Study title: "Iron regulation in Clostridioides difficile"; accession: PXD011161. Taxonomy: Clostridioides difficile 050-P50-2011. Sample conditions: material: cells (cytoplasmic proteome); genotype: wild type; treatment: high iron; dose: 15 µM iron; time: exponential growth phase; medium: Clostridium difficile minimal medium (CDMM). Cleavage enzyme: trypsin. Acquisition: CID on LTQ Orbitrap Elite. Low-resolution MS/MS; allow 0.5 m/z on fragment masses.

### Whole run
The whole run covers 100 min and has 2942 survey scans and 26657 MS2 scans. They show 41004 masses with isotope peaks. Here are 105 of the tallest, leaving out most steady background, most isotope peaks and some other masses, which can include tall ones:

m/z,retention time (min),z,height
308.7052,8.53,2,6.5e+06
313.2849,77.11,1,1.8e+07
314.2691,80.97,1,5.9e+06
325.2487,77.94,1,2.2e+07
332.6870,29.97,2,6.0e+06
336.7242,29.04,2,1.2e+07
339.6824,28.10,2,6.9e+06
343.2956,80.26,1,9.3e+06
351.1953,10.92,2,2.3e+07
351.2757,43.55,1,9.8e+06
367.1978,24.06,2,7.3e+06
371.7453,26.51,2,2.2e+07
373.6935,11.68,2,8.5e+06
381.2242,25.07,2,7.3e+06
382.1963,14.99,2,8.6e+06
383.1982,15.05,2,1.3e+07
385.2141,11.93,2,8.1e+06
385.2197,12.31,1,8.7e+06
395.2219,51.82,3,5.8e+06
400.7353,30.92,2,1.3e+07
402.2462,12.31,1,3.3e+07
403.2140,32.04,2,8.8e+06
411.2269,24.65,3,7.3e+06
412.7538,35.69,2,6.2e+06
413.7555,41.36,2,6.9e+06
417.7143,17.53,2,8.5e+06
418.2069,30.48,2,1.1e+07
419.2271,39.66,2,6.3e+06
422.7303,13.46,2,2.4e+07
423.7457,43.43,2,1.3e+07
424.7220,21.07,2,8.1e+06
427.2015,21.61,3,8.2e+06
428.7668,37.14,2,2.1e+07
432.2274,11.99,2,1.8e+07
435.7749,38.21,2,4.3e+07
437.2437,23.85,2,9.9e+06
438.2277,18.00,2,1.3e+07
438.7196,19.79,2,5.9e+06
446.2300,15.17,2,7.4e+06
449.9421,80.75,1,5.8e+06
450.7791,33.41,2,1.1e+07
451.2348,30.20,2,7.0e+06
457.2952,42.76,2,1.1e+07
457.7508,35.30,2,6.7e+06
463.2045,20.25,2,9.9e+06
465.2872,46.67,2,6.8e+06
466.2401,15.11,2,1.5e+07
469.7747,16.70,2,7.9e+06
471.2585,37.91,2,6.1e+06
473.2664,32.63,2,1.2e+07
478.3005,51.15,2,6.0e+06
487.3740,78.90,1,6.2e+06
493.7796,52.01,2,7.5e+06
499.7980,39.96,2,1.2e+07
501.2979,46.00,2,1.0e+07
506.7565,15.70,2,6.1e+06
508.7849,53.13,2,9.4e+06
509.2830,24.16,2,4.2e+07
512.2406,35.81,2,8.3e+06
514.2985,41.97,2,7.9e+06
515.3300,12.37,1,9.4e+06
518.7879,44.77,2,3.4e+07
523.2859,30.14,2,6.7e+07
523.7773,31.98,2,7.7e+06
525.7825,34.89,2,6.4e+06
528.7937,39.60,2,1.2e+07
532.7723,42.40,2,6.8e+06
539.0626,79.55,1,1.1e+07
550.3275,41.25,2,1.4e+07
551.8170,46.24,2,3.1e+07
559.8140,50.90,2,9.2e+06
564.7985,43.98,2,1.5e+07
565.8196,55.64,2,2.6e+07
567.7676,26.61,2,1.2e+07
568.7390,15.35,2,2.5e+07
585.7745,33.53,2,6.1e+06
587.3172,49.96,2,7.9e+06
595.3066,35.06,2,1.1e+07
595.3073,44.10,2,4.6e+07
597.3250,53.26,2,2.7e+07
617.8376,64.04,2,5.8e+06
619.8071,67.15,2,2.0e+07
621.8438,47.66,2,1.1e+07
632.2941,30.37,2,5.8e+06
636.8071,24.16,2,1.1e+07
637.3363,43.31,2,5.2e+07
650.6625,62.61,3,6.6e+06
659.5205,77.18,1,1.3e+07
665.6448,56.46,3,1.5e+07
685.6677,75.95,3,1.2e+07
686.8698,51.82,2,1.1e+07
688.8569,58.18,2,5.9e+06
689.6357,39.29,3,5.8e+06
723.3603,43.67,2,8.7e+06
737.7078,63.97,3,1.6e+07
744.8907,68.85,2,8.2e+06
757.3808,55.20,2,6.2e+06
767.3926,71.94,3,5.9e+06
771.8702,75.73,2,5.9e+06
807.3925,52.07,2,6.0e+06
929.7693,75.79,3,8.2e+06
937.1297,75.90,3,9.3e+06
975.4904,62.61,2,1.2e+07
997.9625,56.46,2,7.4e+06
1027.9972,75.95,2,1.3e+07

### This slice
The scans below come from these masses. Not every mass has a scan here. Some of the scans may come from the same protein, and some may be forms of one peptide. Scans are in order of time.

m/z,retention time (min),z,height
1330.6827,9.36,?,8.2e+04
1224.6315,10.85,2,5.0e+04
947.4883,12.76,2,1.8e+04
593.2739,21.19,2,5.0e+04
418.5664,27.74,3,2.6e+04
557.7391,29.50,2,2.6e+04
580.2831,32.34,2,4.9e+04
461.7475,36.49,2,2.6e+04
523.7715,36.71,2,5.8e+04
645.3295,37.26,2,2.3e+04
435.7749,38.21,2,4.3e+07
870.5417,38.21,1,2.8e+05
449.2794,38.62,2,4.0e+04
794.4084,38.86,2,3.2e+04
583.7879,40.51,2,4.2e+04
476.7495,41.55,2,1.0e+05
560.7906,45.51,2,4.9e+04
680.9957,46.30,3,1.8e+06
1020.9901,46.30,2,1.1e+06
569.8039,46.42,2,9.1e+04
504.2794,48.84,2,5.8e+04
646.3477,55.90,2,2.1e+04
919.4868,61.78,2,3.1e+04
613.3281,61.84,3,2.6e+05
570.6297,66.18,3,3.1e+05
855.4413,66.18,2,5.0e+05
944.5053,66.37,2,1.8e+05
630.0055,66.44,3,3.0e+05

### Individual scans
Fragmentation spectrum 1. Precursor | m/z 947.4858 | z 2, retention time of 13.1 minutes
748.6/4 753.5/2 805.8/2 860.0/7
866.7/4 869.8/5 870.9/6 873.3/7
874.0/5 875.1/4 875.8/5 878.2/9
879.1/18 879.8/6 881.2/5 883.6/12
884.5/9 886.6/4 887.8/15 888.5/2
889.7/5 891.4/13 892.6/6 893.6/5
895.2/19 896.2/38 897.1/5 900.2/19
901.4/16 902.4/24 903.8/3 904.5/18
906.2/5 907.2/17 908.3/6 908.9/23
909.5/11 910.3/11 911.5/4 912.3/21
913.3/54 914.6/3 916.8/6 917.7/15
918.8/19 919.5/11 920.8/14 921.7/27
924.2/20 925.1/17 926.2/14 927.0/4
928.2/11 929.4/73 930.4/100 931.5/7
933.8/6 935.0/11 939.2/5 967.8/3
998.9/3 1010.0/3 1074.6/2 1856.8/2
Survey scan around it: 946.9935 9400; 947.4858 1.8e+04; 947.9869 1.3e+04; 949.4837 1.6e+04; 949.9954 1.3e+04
Peaks accounted for: no assignments
Match: unidentified

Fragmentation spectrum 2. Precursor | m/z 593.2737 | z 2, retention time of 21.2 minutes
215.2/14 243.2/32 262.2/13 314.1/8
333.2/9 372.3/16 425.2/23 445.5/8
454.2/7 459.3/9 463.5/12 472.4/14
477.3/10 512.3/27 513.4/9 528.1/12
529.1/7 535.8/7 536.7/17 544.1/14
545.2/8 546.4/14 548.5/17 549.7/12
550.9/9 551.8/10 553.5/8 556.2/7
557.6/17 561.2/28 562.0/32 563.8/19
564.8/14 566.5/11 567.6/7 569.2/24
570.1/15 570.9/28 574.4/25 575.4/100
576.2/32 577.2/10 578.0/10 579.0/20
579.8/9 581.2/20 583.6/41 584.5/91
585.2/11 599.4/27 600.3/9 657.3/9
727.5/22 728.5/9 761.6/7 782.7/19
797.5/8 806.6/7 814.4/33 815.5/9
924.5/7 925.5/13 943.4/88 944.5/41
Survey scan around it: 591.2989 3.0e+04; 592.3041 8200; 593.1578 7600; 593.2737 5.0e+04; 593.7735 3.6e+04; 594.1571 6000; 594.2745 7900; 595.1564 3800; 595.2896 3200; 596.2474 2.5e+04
Peaks accounted for:
262.2: y2
425.2: y3
512.3: y4
599.4: y5
727.5: y6
814.4: y7
943.4: y8
472.4: y8++
243.2: b2
372.3: b3
459.3: b4
924.5: b8
925.5: y8-H2O
657.3: b6-NH3
215.2: a2
584.5: p-H2O++
513.4: y4 13C
600.3: y5 13C
728.5: y6 13C
815.5: y7 13C
944.5: y8 13C
Match: LEESQSSYSR
Reliability: near certain, 99%
Source protein: histidine kinase (pleC, A0AB74Q8M8)

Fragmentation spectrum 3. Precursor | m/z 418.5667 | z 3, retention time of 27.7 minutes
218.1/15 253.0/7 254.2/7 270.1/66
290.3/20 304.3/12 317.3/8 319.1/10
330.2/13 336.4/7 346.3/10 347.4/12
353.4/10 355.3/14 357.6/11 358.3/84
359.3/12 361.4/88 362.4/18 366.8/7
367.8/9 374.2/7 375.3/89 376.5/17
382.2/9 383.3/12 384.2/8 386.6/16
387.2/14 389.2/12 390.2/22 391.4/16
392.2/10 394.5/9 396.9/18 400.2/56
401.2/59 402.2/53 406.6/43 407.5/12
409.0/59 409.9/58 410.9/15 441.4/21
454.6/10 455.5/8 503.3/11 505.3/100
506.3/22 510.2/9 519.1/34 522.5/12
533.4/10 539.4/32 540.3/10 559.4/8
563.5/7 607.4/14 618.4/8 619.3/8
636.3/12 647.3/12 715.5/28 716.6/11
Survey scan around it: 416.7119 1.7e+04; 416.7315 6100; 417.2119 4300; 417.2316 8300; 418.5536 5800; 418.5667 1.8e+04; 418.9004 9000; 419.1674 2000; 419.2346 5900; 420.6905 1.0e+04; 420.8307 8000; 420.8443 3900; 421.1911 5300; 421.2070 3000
Peaks accounted for:
317.3: y3
505.3: y5
618.4: y6
715.5: y7
358.3: y7++
563.5: y11++
539.4: b5
270.1: b5++
636.3: b6
375.3: b7++
506.3: y5 13C
540.3: b5 13C
716.6: y7 13C
Match: KHASDPISTIGK
Reliability: toss-up, 45%
Competing matches: something else, toss-up, 55%
Source protein: Cell wall protein V (cwpV, B6EFG6), if the peptide is right

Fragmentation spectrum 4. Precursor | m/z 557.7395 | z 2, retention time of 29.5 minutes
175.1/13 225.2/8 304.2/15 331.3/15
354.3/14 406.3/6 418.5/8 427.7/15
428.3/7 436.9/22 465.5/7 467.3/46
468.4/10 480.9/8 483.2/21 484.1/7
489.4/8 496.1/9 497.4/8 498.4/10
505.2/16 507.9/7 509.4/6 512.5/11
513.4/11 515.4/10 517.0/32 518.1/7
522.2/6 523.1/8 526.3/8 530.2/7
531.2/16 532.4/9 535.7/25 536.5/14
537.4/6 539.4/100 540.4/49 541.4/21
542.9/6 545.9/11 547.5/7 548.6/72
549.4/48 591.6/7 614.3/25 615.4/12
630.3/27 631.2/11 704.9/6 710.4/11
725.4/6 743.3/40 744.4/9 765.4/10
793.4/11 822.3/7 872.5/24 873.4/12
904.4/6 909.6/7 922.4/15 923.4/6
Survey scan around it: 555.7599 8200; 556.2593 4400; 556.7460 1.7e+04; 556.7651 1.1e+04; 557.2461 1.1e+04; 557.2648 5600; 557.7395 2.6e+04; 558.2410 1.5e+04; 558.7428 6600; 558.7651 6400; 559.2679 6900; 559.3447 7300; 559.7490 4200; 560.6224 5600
Peaks accounted for:
175.1: y1
304.2: y2
467.3: y3
614.3: y4
743.3: y5
872.5: y6
436.9: y6++
725.4: y5-H2O
225.2: b2-H2O
354.3: b3-H2O
483.2: b4-H2O
630.3: b5-H2O
793.4: b6-H2O
922.4: b7-H2O
548.6: p-H2O++
468.4: y3 13C
484.1: b4-H2O 13C
615.4: y4 13C
631.2: b5-H2O 13C
744.4: y5 13C
873.4: y6 13C
923.4: b7-H2O 13C
Match: ELEEM(+15.99)YER
Reliability: near certain, 99%
Source protein: Phosphate butyryltransferase (ptb, Q18CK4)

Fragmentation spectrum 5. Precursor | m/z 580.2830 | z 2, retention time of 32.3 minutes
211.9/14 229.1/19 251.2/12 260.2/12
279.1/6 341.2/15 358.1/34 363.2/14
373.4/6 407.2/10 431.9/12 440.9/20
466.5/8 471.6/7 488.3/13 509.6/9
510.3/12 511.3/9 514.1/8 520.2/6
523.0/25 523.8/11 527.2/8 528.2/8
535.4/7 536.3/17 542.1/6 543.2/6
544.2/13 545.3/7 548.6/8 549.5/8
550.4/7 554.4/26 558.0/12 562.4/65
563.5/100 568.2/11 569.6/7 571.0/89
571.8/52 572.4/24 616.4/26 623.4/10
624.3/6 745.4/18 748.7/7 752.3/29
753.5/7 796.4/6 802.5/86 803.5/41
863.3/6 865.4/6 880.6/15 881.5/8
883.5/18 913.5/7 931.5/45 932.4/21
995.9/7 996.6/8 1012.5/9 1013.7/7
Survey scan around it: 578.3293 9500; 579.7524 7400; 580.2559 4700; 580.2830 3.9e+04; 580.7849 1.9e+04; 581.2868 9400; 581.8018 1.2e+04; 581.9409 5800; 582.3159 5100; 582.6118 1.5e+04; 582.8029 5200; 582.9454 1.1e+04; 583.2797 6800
Peaks accounted for:
260.2: y2
488.3: y4
616.4: y5
745.4: y6
802.5: y7
931.5: y8
229.1: b2
358.1: b3
544.2: b5
913.5: y8-H2O
341.2: b3-NH3
527.2: b5-NH3
571.0: p-H2O++
803.5: y7 13C
932.4: y8 13C
Match: NNEGEQDILK
Reliability: near certain, 99%
Source protein: Division initiation protein (SAMEA1710456_01351, A0AAX3GYK3)

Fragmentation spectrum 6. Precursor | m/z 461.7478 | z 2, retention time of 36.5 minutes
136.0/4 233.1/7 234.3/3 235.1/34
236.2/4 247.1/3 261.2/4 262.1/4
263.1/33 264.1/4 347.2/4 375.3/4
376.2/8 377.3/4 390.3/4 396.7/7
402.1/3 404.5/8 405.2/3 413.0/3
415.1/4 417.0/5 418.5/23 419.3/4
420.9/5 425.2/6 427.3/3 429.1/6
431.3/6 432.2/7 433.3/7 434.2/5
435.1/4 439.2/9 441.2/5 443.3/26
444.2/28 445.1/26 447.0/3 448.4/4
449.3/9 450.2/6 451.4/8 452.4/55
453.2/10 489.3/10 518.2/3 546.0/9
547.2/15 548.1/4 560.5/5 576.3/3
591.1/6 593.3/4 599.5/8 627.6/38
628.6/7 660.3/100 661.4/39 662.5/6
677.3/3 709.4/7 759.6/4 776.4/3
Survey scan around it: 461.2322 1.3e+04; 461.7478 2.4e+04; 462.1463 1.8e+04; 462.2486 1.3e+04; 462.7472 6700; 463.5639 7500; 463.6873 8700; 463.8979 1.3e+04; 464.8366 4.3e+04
Peaks accounted for:
375.3: y3
432.2: y4
547.2: y5
660.3: y6
263.1: b2
376.2: b3
677.3: b6
776.4: b7
415.1: y4-NH3
235.1: a2
452.4: p-H2O++
661.4: y6 13C
Match: YVIDGEVK
Reliability: near certain, 99%
Source protein: histidine kinase (pleC, A0AB74Q8M8)

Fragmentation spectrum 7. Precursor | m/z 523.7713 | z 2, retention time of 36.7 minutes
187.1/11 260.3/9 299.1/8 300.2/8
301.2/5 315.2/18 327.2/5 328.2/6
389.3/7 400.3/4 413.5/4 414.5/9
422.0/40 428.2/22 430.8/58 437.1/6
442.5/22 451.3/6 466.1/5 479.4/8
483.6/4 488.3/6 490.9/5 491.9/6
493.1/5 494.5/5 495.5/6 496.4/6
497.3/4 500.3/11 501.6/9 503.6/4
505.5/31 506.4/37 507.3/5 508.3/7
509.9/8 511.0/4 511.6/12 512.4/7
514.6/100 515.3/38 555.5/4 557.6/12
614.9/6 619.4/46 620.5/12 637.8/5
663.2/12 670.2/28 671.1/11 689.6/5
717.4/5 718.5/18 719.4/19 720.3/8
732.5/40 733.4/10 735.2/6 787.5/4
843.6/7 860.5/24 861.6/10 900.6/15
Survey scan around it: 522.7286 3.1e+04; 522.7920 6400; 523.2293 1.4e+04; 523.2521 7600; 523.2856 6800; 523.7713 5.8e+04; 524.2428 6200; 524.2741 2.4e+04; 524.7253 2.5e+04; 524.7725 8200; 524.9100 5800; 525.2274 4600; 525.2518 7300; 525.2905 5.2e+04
Peaks accounted for:
260.3: y2
389.3: y3
619.4: y5
732.5: y6
860.5: y7
430.8: y7++
187.1: b2
315.2: b3
428.2: b4
787.5: b7
900.6: b8
500.3: y4-H2O
843.6: y7-NH3
422.0: y7-H2O++
514.6: p-H2O++
620.5: y5 13C
733.4: y6 13C
861.6: y7 13C
Match: GEQLTEELK
Reliability: near certain, 99%
Source protein: Division initiation protein (SAMEA1710456_01351, A0AAX3GYK3)

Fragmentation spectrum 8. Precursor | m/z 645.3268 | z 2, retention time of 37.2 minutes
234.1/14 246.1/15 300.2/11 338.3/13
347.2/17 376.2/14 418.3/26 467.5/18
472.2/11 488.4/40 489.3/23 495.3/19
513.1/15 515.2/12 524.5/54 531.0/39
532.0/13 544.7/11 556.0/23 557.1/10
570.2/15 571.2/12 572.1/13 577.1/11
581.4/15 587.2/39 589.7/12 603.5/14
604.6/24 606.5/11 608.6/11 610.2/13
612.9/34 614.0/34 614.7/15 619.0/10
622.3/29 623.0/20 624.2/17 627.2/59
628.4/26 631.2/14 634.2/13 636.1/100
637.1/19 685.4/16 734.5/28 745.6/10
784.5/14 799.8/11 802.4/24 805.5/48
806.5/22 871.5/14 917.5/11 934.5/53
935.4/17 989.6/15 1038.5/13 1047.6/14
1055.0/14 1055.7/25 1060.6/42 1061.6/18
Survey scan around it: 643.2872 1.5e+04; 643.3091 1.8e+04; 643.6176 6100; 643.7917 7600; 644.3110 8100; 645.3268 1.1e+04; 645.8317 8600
Peaks accounted for:
246.1: y2
488.4: y4
587.2: y5
734.5: y6
805.5: y7
934.5: y8
1047.6: y9
524.5: y9++
802.4: b7
338.3: b3-H2O
685.4: b6-H2O
784.5: b7-H2O
636.1: p-H2O++
806.5: y7 13C
935.4: y8 13C
Match: EIIEAM(+15.99)VNQAR
Reliability: near certain, 99%
Source protein: Probable nitronate monooxygenase (fabK, A0A031WIF2)

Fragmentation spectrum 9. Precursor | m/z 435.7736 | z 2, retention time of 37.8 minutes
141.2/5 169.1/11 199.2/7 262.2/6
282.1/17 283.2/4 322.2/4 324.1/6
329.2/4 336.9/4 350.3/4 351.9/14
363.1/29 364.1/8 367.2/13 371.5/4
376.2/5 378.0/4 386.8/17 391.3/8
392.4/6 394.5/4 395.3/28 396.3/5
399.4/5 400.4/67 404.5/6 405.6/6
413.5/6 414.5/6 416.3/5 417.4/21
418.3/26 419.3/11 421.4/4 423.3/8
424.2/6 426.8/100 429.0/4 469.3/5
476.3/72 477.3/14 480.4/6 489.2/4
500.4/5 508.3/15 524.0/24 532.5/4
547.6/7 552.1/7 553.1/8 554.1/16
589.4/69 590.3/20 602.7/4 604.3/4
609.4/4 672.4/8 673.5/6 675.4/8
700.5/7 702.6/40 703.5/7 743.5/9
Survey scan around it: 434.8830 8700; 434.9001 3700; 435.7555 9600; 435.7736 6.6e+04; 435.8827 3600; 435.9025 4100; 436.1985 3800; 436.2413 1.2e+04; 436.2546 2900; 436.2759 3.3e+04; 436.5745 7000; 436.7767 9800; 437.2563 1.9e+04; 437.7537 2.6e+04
Peaks accounted for:
262.2: y2
363.1: y3
476.3: y4
589.4: y5
702.6: y6
351.9: y6++
400.4: y7++
169.1: b2
282.1: b3
395.3: b4
508.3: b5
609.4: b6
141.2: a2
367.2: a4
426.8: p-H2O++
364.1: y3 13C
396.3: b4 13C
477.3: y4 13C
590.3: y5 13C
703.5: y6 13C
Match: APIILTSR
Reliability: near certain, 99%
Source protein: Phosphate butyryltransferase (ptb, Q18CK4)

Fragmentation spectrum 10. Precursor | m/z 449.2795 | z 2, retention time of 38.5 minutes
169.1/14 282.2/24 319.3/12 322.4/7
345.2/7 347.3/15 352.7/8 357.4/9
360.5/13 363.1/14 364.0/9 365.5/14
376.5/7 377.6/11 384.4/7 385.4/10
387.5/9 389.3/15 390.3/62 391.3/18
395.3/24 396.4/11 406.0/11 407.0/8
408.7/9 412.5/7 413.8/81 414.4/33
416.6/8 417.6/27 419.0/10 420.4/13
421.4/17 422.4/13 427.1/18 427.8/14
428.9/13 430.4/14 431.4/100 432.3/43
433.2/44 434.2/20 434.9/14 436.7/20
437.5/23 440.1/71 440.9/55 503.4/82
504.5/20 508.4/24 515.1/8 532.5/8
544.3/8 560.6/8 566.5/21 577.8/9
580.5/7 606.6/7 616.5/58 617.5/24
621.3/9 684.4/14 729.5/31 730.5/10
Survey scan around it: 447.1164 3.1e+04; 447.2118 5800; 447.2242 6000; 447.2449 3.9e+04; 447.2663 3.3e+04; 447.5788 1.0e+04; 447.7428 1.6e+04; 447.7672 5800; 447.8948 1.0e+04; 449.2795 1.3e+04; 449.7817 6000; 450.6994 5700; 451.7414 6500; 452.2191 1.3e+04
Peaks accounted for:
390.3: y3
503.4: y4
616.5: y5
729.5: y6
365.5: y6++
413.8: y7++
169.1: b2
282.2: b3
395.3: b4
508.4: b5
440.1: p-H2O++
391.3: y3 13C
504.5: y4 13C
617.5: y5 13C
730.5: y6 13C
Match: APILLSQR
Reliability: near certain, 99%
Source protein: Cell wall binding protein cwp12 (cwp12, Q183N1)

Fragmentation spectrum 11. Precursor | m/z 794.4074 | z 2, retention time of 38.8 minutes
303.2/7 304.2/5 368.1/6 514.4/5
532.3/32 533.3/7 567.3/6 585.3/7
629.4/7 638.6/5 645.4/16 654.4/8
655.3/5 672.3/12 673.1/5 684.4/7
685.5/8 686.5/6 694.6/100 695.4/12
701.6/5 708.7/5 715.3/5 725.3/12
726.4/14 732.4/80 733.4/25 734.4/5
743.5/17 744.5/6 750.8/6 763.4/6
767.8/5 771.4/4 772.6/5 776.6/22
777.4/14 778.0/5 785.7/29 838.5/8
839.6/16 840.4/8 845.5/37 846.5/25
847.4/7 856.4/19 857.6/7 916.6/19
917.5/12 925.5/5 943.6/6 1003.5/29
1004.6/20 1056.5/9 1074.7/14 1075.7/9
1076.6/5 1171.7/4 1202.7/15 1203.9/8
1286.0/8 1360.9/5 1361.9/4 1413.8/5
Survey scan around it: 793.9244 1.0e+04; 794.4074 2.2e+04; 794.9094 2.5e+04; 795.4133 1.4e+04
Peaks accounted for:
303.2: y2
532.3: y4
645.4: y5
732.4: y6
845.5: y7
916.6: y8
1003.5: y9
1074.7: y10
1202.7: y11
1360.9: y13
585.3: b6
672.3: b7
743.5: b8
856.4: b9
943.6: b10
1056.5: b11
1413.8: b14
368.1: b4-H2O
567.3: b6-H2O
654.4: b7-H2O
725.3: b8-H2O
726.4: b8-NH3
838.5: b9-H2O
839.6: b9-NH3
925.5: b10-H2O
785.7: p-H2O++
533.3: y4 13C
673.1: b7 13C
733.4: y6 13C
744.5: b8 13C
840.4: b9-NH3 13C
846.5: y7 13C
857.6: b9 13C
917.5: y8 13C
1004.6: y9 13C
1075.7: y10 13C
1203.9: y11 13C
1361.9: y13 13C
Match: LNSAQASAISINDQR
Reliability: near certain, 99%
Source protein: Division initiation protein (SAMEA1710456_01351, A0AAX3GYK3)

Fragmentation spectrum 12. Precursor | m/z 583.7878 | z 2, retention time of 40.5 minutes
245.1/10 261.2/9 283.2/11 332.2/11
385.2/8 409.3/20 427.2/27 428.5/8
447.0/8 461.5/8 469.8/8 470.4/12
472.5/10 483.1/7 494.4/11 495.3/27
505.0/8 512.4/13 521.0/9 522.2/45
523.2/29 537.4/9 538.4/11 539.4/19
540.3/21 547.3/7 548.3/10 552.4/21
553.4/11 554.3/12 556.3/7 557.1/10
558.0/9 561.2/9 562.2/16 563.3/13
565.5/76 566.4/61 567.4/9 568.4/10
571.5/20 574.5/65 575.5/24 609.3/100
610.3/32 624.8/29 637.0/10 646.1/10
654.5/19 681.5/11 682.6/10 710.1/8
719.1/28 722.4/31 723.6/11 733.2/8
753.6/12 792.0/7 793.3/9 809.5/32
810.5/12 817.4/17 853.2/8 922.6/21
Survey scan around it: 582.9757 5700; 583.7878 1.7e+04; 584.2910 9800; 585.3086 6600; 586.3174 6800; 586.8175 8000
Peaks accounted for:
261.2: y2
332.2: y3
495.3: y4
609.3: y5
722.4: y6
809.5: y7
922.6: y8
245.1: b2
427.2: b4-H2O
540.3: b5-H2O
817.4: b7-H2O
574.5: p-H2O++
610.3: y5 13C
723.6: y6 13C
810.5: y7 13C
Match: EDLSINYANK
Reliability: near certain, 99%
Source protein: histidine kinase (pleC, A0AB74Q8M8)

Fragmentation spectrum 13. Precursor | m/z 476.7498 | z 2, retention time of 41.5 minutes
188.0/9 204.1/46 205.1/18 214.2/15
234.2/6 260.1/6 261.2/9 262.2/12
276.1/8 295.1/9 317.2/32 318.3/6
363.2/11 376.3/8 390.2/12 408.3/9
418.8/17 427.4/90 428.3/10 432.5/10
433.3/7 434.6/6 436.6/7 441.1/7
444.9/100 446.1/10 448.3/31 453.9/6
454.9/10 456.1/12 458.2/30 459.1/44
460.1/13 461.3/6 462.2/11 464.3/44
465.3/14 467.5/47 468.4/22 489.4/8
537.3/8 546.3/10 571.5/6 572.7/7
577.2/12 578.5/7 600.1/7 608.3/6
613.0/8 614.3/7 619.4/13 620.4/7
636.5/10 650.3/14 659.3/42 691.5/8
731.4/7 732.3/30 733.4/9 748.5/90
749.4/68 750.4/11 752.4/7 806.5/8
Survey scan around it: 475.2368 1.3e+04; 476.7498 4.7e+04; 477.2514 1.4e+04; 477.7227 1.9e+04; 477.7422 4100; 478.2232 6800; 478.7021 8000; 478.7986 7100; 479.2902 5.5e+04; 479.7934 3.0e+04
Peaks accounted for:
204.1: y2
317.2: y3
464.3: y4
577.2: y5
691.5: y6
748.5: y7
448.3: y8++
205.1: b2
262.2: b3
489.4: b5
806.5: b8
732.3: b7-NH3
234.2: a3
608.3: a6
467.5: p-H2O++
465.3: y4 13C
733.4: b7-NH3 13C
Match: GM(+15.99)GNLFIGK
Reliability: near certain, 99%
Source protein: Adenosylcobinamide-GDP ribazoletransferase (cobS, Q180T5)

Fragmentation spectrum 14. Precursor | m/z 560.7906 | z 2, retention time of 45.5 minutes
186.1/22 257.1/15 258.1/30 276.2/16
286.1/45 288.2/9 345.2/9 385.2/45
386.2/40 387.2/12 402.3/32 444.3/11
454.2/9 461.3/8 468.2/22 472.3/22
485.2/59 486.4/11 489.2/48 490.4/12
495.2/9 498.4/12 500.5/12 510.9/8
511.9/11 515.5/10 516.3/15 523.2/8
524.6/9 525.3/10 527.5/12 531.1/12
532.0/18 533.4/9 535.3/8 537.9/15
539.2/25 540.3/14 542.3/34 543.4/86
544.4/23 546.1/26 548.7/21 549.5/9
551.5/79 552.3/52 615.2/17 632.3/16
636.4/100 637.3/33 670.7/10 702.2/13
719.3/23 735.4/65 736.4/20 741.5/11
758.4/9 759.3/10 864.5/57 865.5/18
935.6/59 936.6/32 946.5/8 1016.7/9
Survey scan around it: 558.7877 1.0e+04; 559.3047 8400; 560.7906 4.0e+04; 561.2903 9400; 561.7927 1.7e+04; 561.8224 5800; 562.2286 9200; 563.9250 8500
Peaks accounted for:
288.2: y2
345.2: y3
402.3: y4
489.2: y5
636.4: y6
735.4: y7
864.5: y8
935.6: y9
186.1: b2
257.1: b3
485.2: b5
632.3: b6
719.3: b7
946.5: b10
385.2: y4-NH3
472.3: y5-NH3
615.2: b6-NH3
758.4: b8-H2O
759.3: b8-NH3
468.2: b5-NH3 or y9++
551.5: p-H2O++
486.4: b5 13C
490.4: y5 13C
637.3: y6 13C
736.4: y7 13C
865.5: y8 13C
936.6: y9 13C
Match: NAAEVFSGGIR
Reliability: near certain, 99%
Source protein: Cell wall binding protein cwp12 (cwp12, Q183N1)

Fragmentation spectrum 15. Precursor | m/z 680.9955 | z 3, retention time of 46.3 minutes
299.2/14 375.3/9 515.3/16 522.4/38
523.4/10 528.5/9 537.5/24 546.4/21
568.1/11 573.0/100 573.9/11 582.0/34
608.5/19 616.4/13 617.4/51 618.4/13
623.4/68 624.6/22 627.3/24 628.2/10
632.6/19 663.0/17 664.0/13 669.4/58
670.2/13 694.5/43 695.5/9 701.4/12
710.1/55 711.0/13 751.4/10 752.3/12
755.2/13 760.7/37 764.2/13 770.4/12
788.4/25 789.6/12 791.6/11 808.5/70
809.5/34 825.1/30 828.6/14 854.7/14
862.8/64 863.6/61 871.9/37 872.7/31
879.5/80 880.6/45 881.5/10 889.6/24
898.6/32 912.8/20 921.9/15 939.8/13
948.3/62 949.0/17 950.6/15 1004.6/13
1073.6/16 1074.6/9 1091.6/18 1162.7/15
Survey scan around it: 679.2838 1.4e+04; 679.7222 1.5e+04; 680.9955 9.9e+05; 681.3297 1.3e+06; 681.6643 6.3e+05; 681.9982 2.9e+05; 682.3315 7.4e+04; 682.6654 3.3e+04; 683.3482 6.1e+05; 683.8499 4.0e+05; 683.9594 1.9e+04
Peaks accounted for:
375.3: y3
522.4: y4
623.4: y5
694.5: y6
808.5: y7
879.5: y8
950.6: y9
627.3: y12++
663.0: y13++
764.2: y15++
828.6: y16++
871.9: y17++
921.9: y18++
299.2: b4
515.3: b6
616.4: b7
788.4: b9
1004.6: b11
1091.6: b12
546.4: b12++
1162.7: b13
582.0: b13++
617.4: b14++
710.1: b16++
760.7: b17++
898.6: b19++
948.3: b20++
791.6: y7-NH3
770.4: b9-H2O
537.5: b12-H2O++
573.0: b13-H2O++
608.5: b14-H2O++
751.4: b17-H2O++
825.1: b18-H2O++
889.6: b10 or b19-H2O++
523.4: y4 13C
624.6: y5 13C
695.5: y6 13C
809.5: y7 13C
880.6: y8 13C
Match: AGAVSETTATDSAANATFEVK
Reliability: near certain, 99%
Source protein: Cell wall protein V (cwpV, B6EFG6)

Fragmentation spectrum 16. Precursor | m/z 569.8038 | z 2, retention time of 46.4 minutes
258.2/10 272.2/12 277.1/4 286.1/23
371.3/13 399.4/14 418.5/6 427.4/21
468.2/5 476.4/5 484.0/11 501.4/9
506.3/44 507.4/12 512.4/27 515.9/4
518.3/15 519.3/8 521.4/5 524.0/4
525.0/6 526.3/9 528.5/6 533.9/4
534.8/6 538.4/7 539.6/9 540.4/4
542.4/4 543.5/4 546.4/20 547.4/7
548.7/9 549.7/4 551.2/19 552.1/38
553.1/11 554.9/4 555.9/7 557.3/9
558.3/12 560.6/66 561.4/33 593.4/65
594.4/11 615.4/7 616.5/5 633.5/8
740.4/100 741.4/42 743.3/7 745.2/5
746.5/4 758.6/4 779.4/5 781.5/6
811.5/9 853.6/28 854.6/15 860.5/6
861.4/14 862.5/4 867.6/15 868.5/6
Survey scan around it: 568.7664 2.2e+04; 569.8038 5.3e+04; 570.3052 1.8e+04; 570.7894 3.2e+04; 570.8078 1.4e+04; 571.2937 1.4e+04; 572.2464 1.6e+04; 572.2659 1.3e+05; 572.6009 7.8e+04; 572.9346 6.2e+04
Peaks accounted for: no assignments
Match: unidentified

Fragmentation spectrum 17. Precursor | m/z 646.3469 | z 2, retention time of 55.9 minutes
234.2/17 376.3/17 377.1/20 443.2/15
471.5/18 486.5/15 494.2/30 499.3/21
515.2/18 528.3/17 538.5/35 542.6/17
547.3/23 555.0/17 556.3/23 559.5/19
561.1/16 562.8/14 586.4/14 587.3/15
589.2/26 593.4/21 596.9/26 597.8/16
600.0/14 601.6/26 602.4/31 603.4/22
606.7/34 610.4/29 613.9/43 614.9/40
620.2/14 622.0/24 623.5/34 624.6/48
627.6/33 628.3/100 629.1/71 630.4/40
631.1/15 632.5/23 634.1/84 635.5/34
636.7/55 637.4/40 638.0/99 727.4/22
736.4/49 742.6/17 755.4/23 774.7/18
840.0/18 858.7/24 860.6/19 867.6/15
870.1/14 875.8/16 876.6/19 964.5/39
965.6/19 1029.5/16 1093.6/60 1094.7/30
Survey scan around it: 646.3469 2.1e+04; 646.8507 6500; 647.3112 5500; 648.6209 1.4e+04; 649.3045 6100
Peaks accounted for:
234.2: y2
494.2: y4
736.4: y6
964.5: y8
1093.6: y9
547.3: y9++
596.9: y10++
443.2: b4
556.3: b5
637.4: p-H2O++
965.6: y8 13C
1094.7: y9 13C
Match: VVEDINQFISK
Reliability: very likely, 90%
Source protein: Phosphate acyltransferase (plsX, Q18B41)

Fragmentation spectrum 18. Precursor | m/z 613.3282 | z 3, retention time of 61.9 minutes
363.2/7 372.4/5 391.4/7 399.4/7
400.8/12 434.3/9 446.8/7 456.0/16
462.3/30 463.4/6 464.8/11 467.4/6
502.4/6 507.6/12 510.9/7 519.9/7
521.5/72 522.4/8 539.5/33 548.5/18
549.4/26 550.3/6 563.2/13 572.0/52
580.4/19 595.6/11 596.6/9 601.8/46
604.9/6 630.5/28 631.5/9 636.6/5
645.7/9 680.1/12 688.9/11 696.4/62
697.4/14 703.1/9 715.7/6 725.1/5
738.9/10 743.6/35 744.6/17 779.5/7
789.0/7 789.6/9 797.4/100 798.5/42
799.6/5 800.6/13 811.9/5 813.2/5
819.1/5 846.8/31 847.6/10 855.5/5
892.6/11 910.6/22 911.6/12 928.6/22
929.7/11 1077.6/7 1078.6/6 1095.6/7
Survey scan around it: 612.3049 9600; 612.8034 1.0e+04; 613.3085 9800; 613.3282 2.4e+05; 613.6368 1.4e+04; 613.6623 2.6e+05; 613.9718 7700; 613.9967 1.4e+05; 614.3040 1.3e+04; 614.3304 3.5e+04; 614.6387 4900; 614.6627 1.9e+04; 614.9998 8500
Peaks accounted for:
363.2: y3
434.3: y4
549.4: y5
696.4: y6
797.4: y7
399.4: y7++
910.6: y8
519.9: y9++
1095.6: y10
548.5: y10++
604.9: y11++
688.9: y13++
855.5: y16++
391.4: b3
462.3: b4
630.5: b6
743.6: b7
372.4: b7++
800.6: b8
400.8: b8++
928.6: b9
464.8: b9++
521.5: b10++
572.0: b11++
645.7: b12++
703.1: b13++
738.9: b14++
789.0: b15++
846.8: b16++
779.5: y7-H2O
446.8: y8-H2O++
510.9: y9-H2O++
1077.6: y10-H2O
539.5: y10-H2O++
680.1: y13-H2O++
636.6: b12-H2O++
456.0: y8++ or b9-H2O++
463.4: b4 13C
550.3: y5 13C
631.5: b6 13C
697.4: y6 13C
744.6: b7 13C
798.5: y7 13C
911.6: y8 13C
929.7: b9 13C
Match: KYVAPAIGQLTFDATDK
Reliability: near certain, 99%
Source protein: Cell wall protein V (cwpV, B6EFG6)

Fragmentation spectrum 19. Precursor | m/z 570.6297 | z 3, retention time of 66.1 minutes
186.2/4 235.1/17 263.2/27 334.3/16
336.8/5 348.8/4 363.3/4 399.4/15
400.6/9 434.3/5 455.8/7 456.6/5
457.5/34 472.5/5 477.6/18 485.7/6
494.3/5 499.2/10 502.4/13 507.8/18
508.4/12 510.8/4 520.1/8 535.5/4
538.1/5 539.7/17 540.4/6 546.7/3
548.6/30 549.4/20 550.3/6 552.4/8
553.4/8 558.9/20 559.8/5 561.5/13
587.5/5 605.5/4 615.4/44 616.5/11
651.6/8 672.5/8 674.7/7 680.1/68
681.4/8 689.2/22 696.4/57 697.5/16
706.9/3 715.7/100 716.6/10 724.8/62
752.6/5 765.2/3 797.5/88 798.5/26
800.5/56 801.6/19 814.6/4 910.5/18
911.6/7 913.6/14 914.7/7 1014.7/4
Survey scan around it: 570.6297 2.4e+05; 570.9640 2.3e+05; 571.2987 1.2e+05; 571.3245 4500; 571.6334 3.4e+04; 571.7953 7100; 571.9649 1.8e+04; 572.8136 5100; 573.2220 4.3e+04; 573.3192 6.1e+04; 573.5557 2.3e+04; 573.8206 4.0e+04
Against scan 18, the neutral mass is about 128.10 Da lighter. The peaks in common include that scan's y3, y4, y6, y7, y7++, y8, y10++ and y13++. Moved by the same mass: that scan's b3 to 263.2 (b2 here), b4 to 334.3 (b3 here), b6 to 502.4 (b5 here), b7 to 615.4 (b6 here), b8 to 672.5 (b7 here).
Peaks accounted for:
363.3: y3
434.3: y4
696.4: y6
348.8: y6++
797.5: y7
399.4: y7++
910.5: y8
455.8: y8++
548.6: y10++
689.2: y13++
263.2: b2
334.3: b3
502.4: b5
615.4: b6
672.5: b7
800.5: b8
913.6: b9
457.5: b9++
1014.7: b10
507.8: b10++
680.1: y13-H2O++
235.1: a2
715.7: y14-H2O++ or b14-H2O++
724.8: y14++ or b14++
616.5: b6 13C
697.5: y6 13C
798.5: y7 13C
801.6: b8 13C
911.6: y8 13C
914.7: b9 13C
Match: YVAPAIGQLTFDATDK
Reliability: near certain, 99%
Source protein: Cell wall protein V (cwpV, B6EFG6)

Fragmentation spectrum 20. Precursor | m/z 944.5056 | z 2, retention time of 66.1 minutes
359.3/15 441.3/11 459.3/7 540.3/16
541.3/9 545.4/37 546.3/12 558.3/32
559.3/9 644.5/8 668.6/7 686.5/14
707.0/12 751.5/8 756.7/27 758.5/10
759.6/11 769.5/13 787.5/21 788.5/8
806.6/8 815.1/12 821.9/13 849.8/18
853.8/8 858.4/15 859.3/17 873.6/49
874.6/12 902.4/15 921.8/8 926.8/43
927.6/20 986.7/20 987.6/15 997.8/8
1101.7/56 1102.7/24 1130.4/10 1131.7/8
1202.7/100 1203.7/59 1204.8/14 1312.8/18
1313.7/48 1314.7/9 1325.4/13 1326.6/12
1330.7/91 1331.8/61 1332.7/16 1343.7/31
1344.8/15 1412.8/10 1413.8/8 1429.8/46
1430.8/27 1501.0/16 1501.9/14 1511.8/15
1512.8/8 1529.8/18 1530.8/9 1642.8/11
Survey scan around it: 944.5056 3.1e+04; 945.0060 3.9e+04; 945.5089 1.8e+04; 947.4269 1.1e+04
Peaks accounted for:
359.3: y3
545.4: y5
644.5: y6
758.5: y7
873.6: y8
986.7: y9
1101.7: y10
1202.7: y11
1330.7: y12
1429.8: y13
1501.0: y14
815.1: y15++
459.3: b5
558.3: b6
686.5: b7
787.5: b8
902.4: b9
1343.7: b13
1529.8: b15
1642.8: b16
1312.8: y12-H2O
441.3: b5-H2O
540.3: b6-H2O
668.6: b7-H2O
769.5: b8-H2O
1412.8: b14-H2O
1511.8: b15-H2O
759.6: a8
546.3: y5 13C
559.3: b6 13C
788.5: b8 13C
874.6: y8 13C
987.6: y9 13C
1102.7: y10 13C
1203.7: y11 13C
1331.8: y12 13C
1344.8: b13 13C
1413.8: b14-H2O 13C
1501.9: y14 13C
1530.8: b15 13C
Match: TASQAVQTDLDNVSVLVK
Reliability: near certain, 99%
Source protein: Cell wall protein V (cwpV, B6EFG6)

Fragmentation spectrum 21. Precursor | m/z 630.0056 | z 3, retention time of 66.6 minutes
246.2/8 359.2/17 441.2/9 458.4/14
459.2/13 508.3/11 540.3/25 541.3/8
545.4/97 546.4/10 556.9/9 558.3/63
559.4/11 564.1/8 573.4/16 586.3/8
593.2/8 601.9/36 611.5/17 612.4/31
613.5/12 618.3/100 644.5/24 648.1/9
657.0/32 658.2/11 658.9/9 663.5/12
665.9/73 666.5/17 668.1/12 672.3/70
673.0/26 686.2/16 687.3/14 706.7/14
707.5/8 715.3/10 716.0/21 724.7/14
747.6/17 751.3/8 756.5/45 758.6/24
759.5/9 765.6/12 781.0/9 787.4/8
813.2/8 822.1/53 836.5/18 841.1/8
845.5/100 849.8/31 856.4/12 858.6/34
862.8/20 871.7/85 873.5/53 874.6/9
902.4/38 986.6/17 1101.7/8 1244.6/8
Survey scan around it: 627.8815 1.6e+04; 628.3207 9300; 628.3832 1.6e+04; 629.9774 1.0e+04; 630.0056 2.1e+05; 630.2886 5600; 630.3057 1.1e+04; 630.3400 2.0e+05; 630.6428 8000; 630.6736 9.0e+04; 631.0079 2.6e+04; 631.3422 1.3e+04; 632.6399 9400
The same neutral mass as scan 20, in a different charge state and at about the same time. The peaks in common include that scan's b9, y3, y5, y6, y7, y8, y9 and y10.
Peaks accounted for:
246.2: y2
359.2: y3
458.4: y4
545.4: y5
644.5: y6
758.6: y7
873.5: y8
986.6: y9
1101.7: y10
601.9: y11++
665.9: y12++
715.3: y13++
751.3: y14++
858.6: y16++
558.3: b6
686.2: b7
787.4: b8
902.4: b9
508.3: b10++
1244.6: b12
672.3: b13++
716.0: b14++
765.6: b15++
822.1: b16++
871.7: b17++
441.2: b5-H2O
540.3: b6-H2O
556.9: b11-H2O++
663.5: b13-H2O++
756.5: b15-H2O++
546.4: y5 13C
559.4: b6 13C
759.5: y7 13C
874.6: y8 13C
Match: TASQAVQTDLDNVSVLVK
Reliability: near certain, 99%
Source protein: Cell wall protein V (cwpV, B6EFG6)

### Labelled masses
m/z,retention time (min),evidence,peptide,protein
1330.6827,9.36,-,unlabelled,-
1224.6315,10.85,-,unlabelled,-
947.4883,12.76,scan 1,unlabelled,-
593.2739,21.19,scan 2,LEESQSSYSR,pleC
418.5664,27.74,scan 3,KHASDPISTIGK (only a guess),"cwpV, if the peptide is right"
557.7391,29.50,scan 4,ELEEM(+15.99)YER,ptb
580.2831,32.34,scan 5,NNEGEQDILK,Division initiation protein (A0AAX3GYK3)
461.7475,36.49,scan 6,YVIDGEVK,pleC
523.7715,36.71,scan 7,GEQLTEELK,Division initiation protein (A0AAX3GYK3)
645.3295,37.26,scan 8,EIIEAM(+15.99)VNQAR,fabK
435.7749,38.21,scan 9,APIILTSR,ptb
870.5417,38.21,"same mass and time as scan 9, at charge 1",APIILTSR,ptb
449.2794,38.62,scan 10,APILLSQR,cwp12
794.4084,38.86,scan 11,LNSAQASAISINDQR,Division initiation protein (A0AAX3GYK3)
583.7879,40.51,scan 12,EDLSINYANK,pleC
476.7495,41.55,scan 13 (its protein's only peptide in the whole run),GM(+15.99)GNLFIGK,cobS (rests on one peptide)
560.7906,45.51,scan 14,NAAEVFSGGIR,cwp12
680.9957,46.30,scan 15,AGAVSETTATDSAANATFEVK,cwpV
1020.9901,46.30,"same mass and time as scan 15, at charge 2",AGAVSETTATDSAANATFEVK,cwpV
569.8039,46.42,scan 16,unlabelled,-
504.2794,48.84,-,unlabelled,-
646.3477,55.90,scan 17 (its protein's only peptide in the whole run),VVEDINQFISK,plsX (rests on one peptide)
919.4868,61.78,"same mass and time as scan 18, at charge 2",KYVAPAIGQLTFDATDK,cwpV
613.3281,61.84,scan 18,KYVAPAIGQLTFDATDK,cwpV
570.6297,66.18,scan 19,YVAPAIGQLTFDATDK,cwpV
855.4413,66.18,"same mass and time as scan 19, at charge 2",YVAPAIGQLTFDATDK,cwpV
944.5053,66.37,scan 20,TASQAVQTDLDNVSVLVK,cwpV
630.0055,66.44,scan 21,TASQAVQTDLDNVSVLVK,cwpV

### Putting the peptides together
- Scans 2, 6 and 12: 3 peptides of histidine kinase (pleC, A0AB74Q8M8). These scans cover residues 473-480, 514-523 and 537-546 of its 912 residues.
- Scans 4 and 9: 2 peptides of Phosphate butyryltransferase (ptb, Q18CK4). These scans cover residues 194-201 and 272-279 of its 300 residues.
- Scans 5, 7 and 11: 3 peptides of Division initiation protein (SAMEA1710456_01351, A0AAX3GYK3). These scans cover residues 41-49, 76-85 and 138-152 of its 232 residues.
- Scans 10 and 14: 2 peptides of Cell wall binding protein cwp12 (cwp12, Q183N1). These scans cover residues 78-85 and 447-457 of its 528 residues.
- Scans 15, 18, 19, 20 and 21: 4 peptides of Cell wall protein V (cwpV, B6EFG6). These scans cover residues 736-756, 838-855 and 877-893 of its 1021 residues. Scan 3 may belong here too.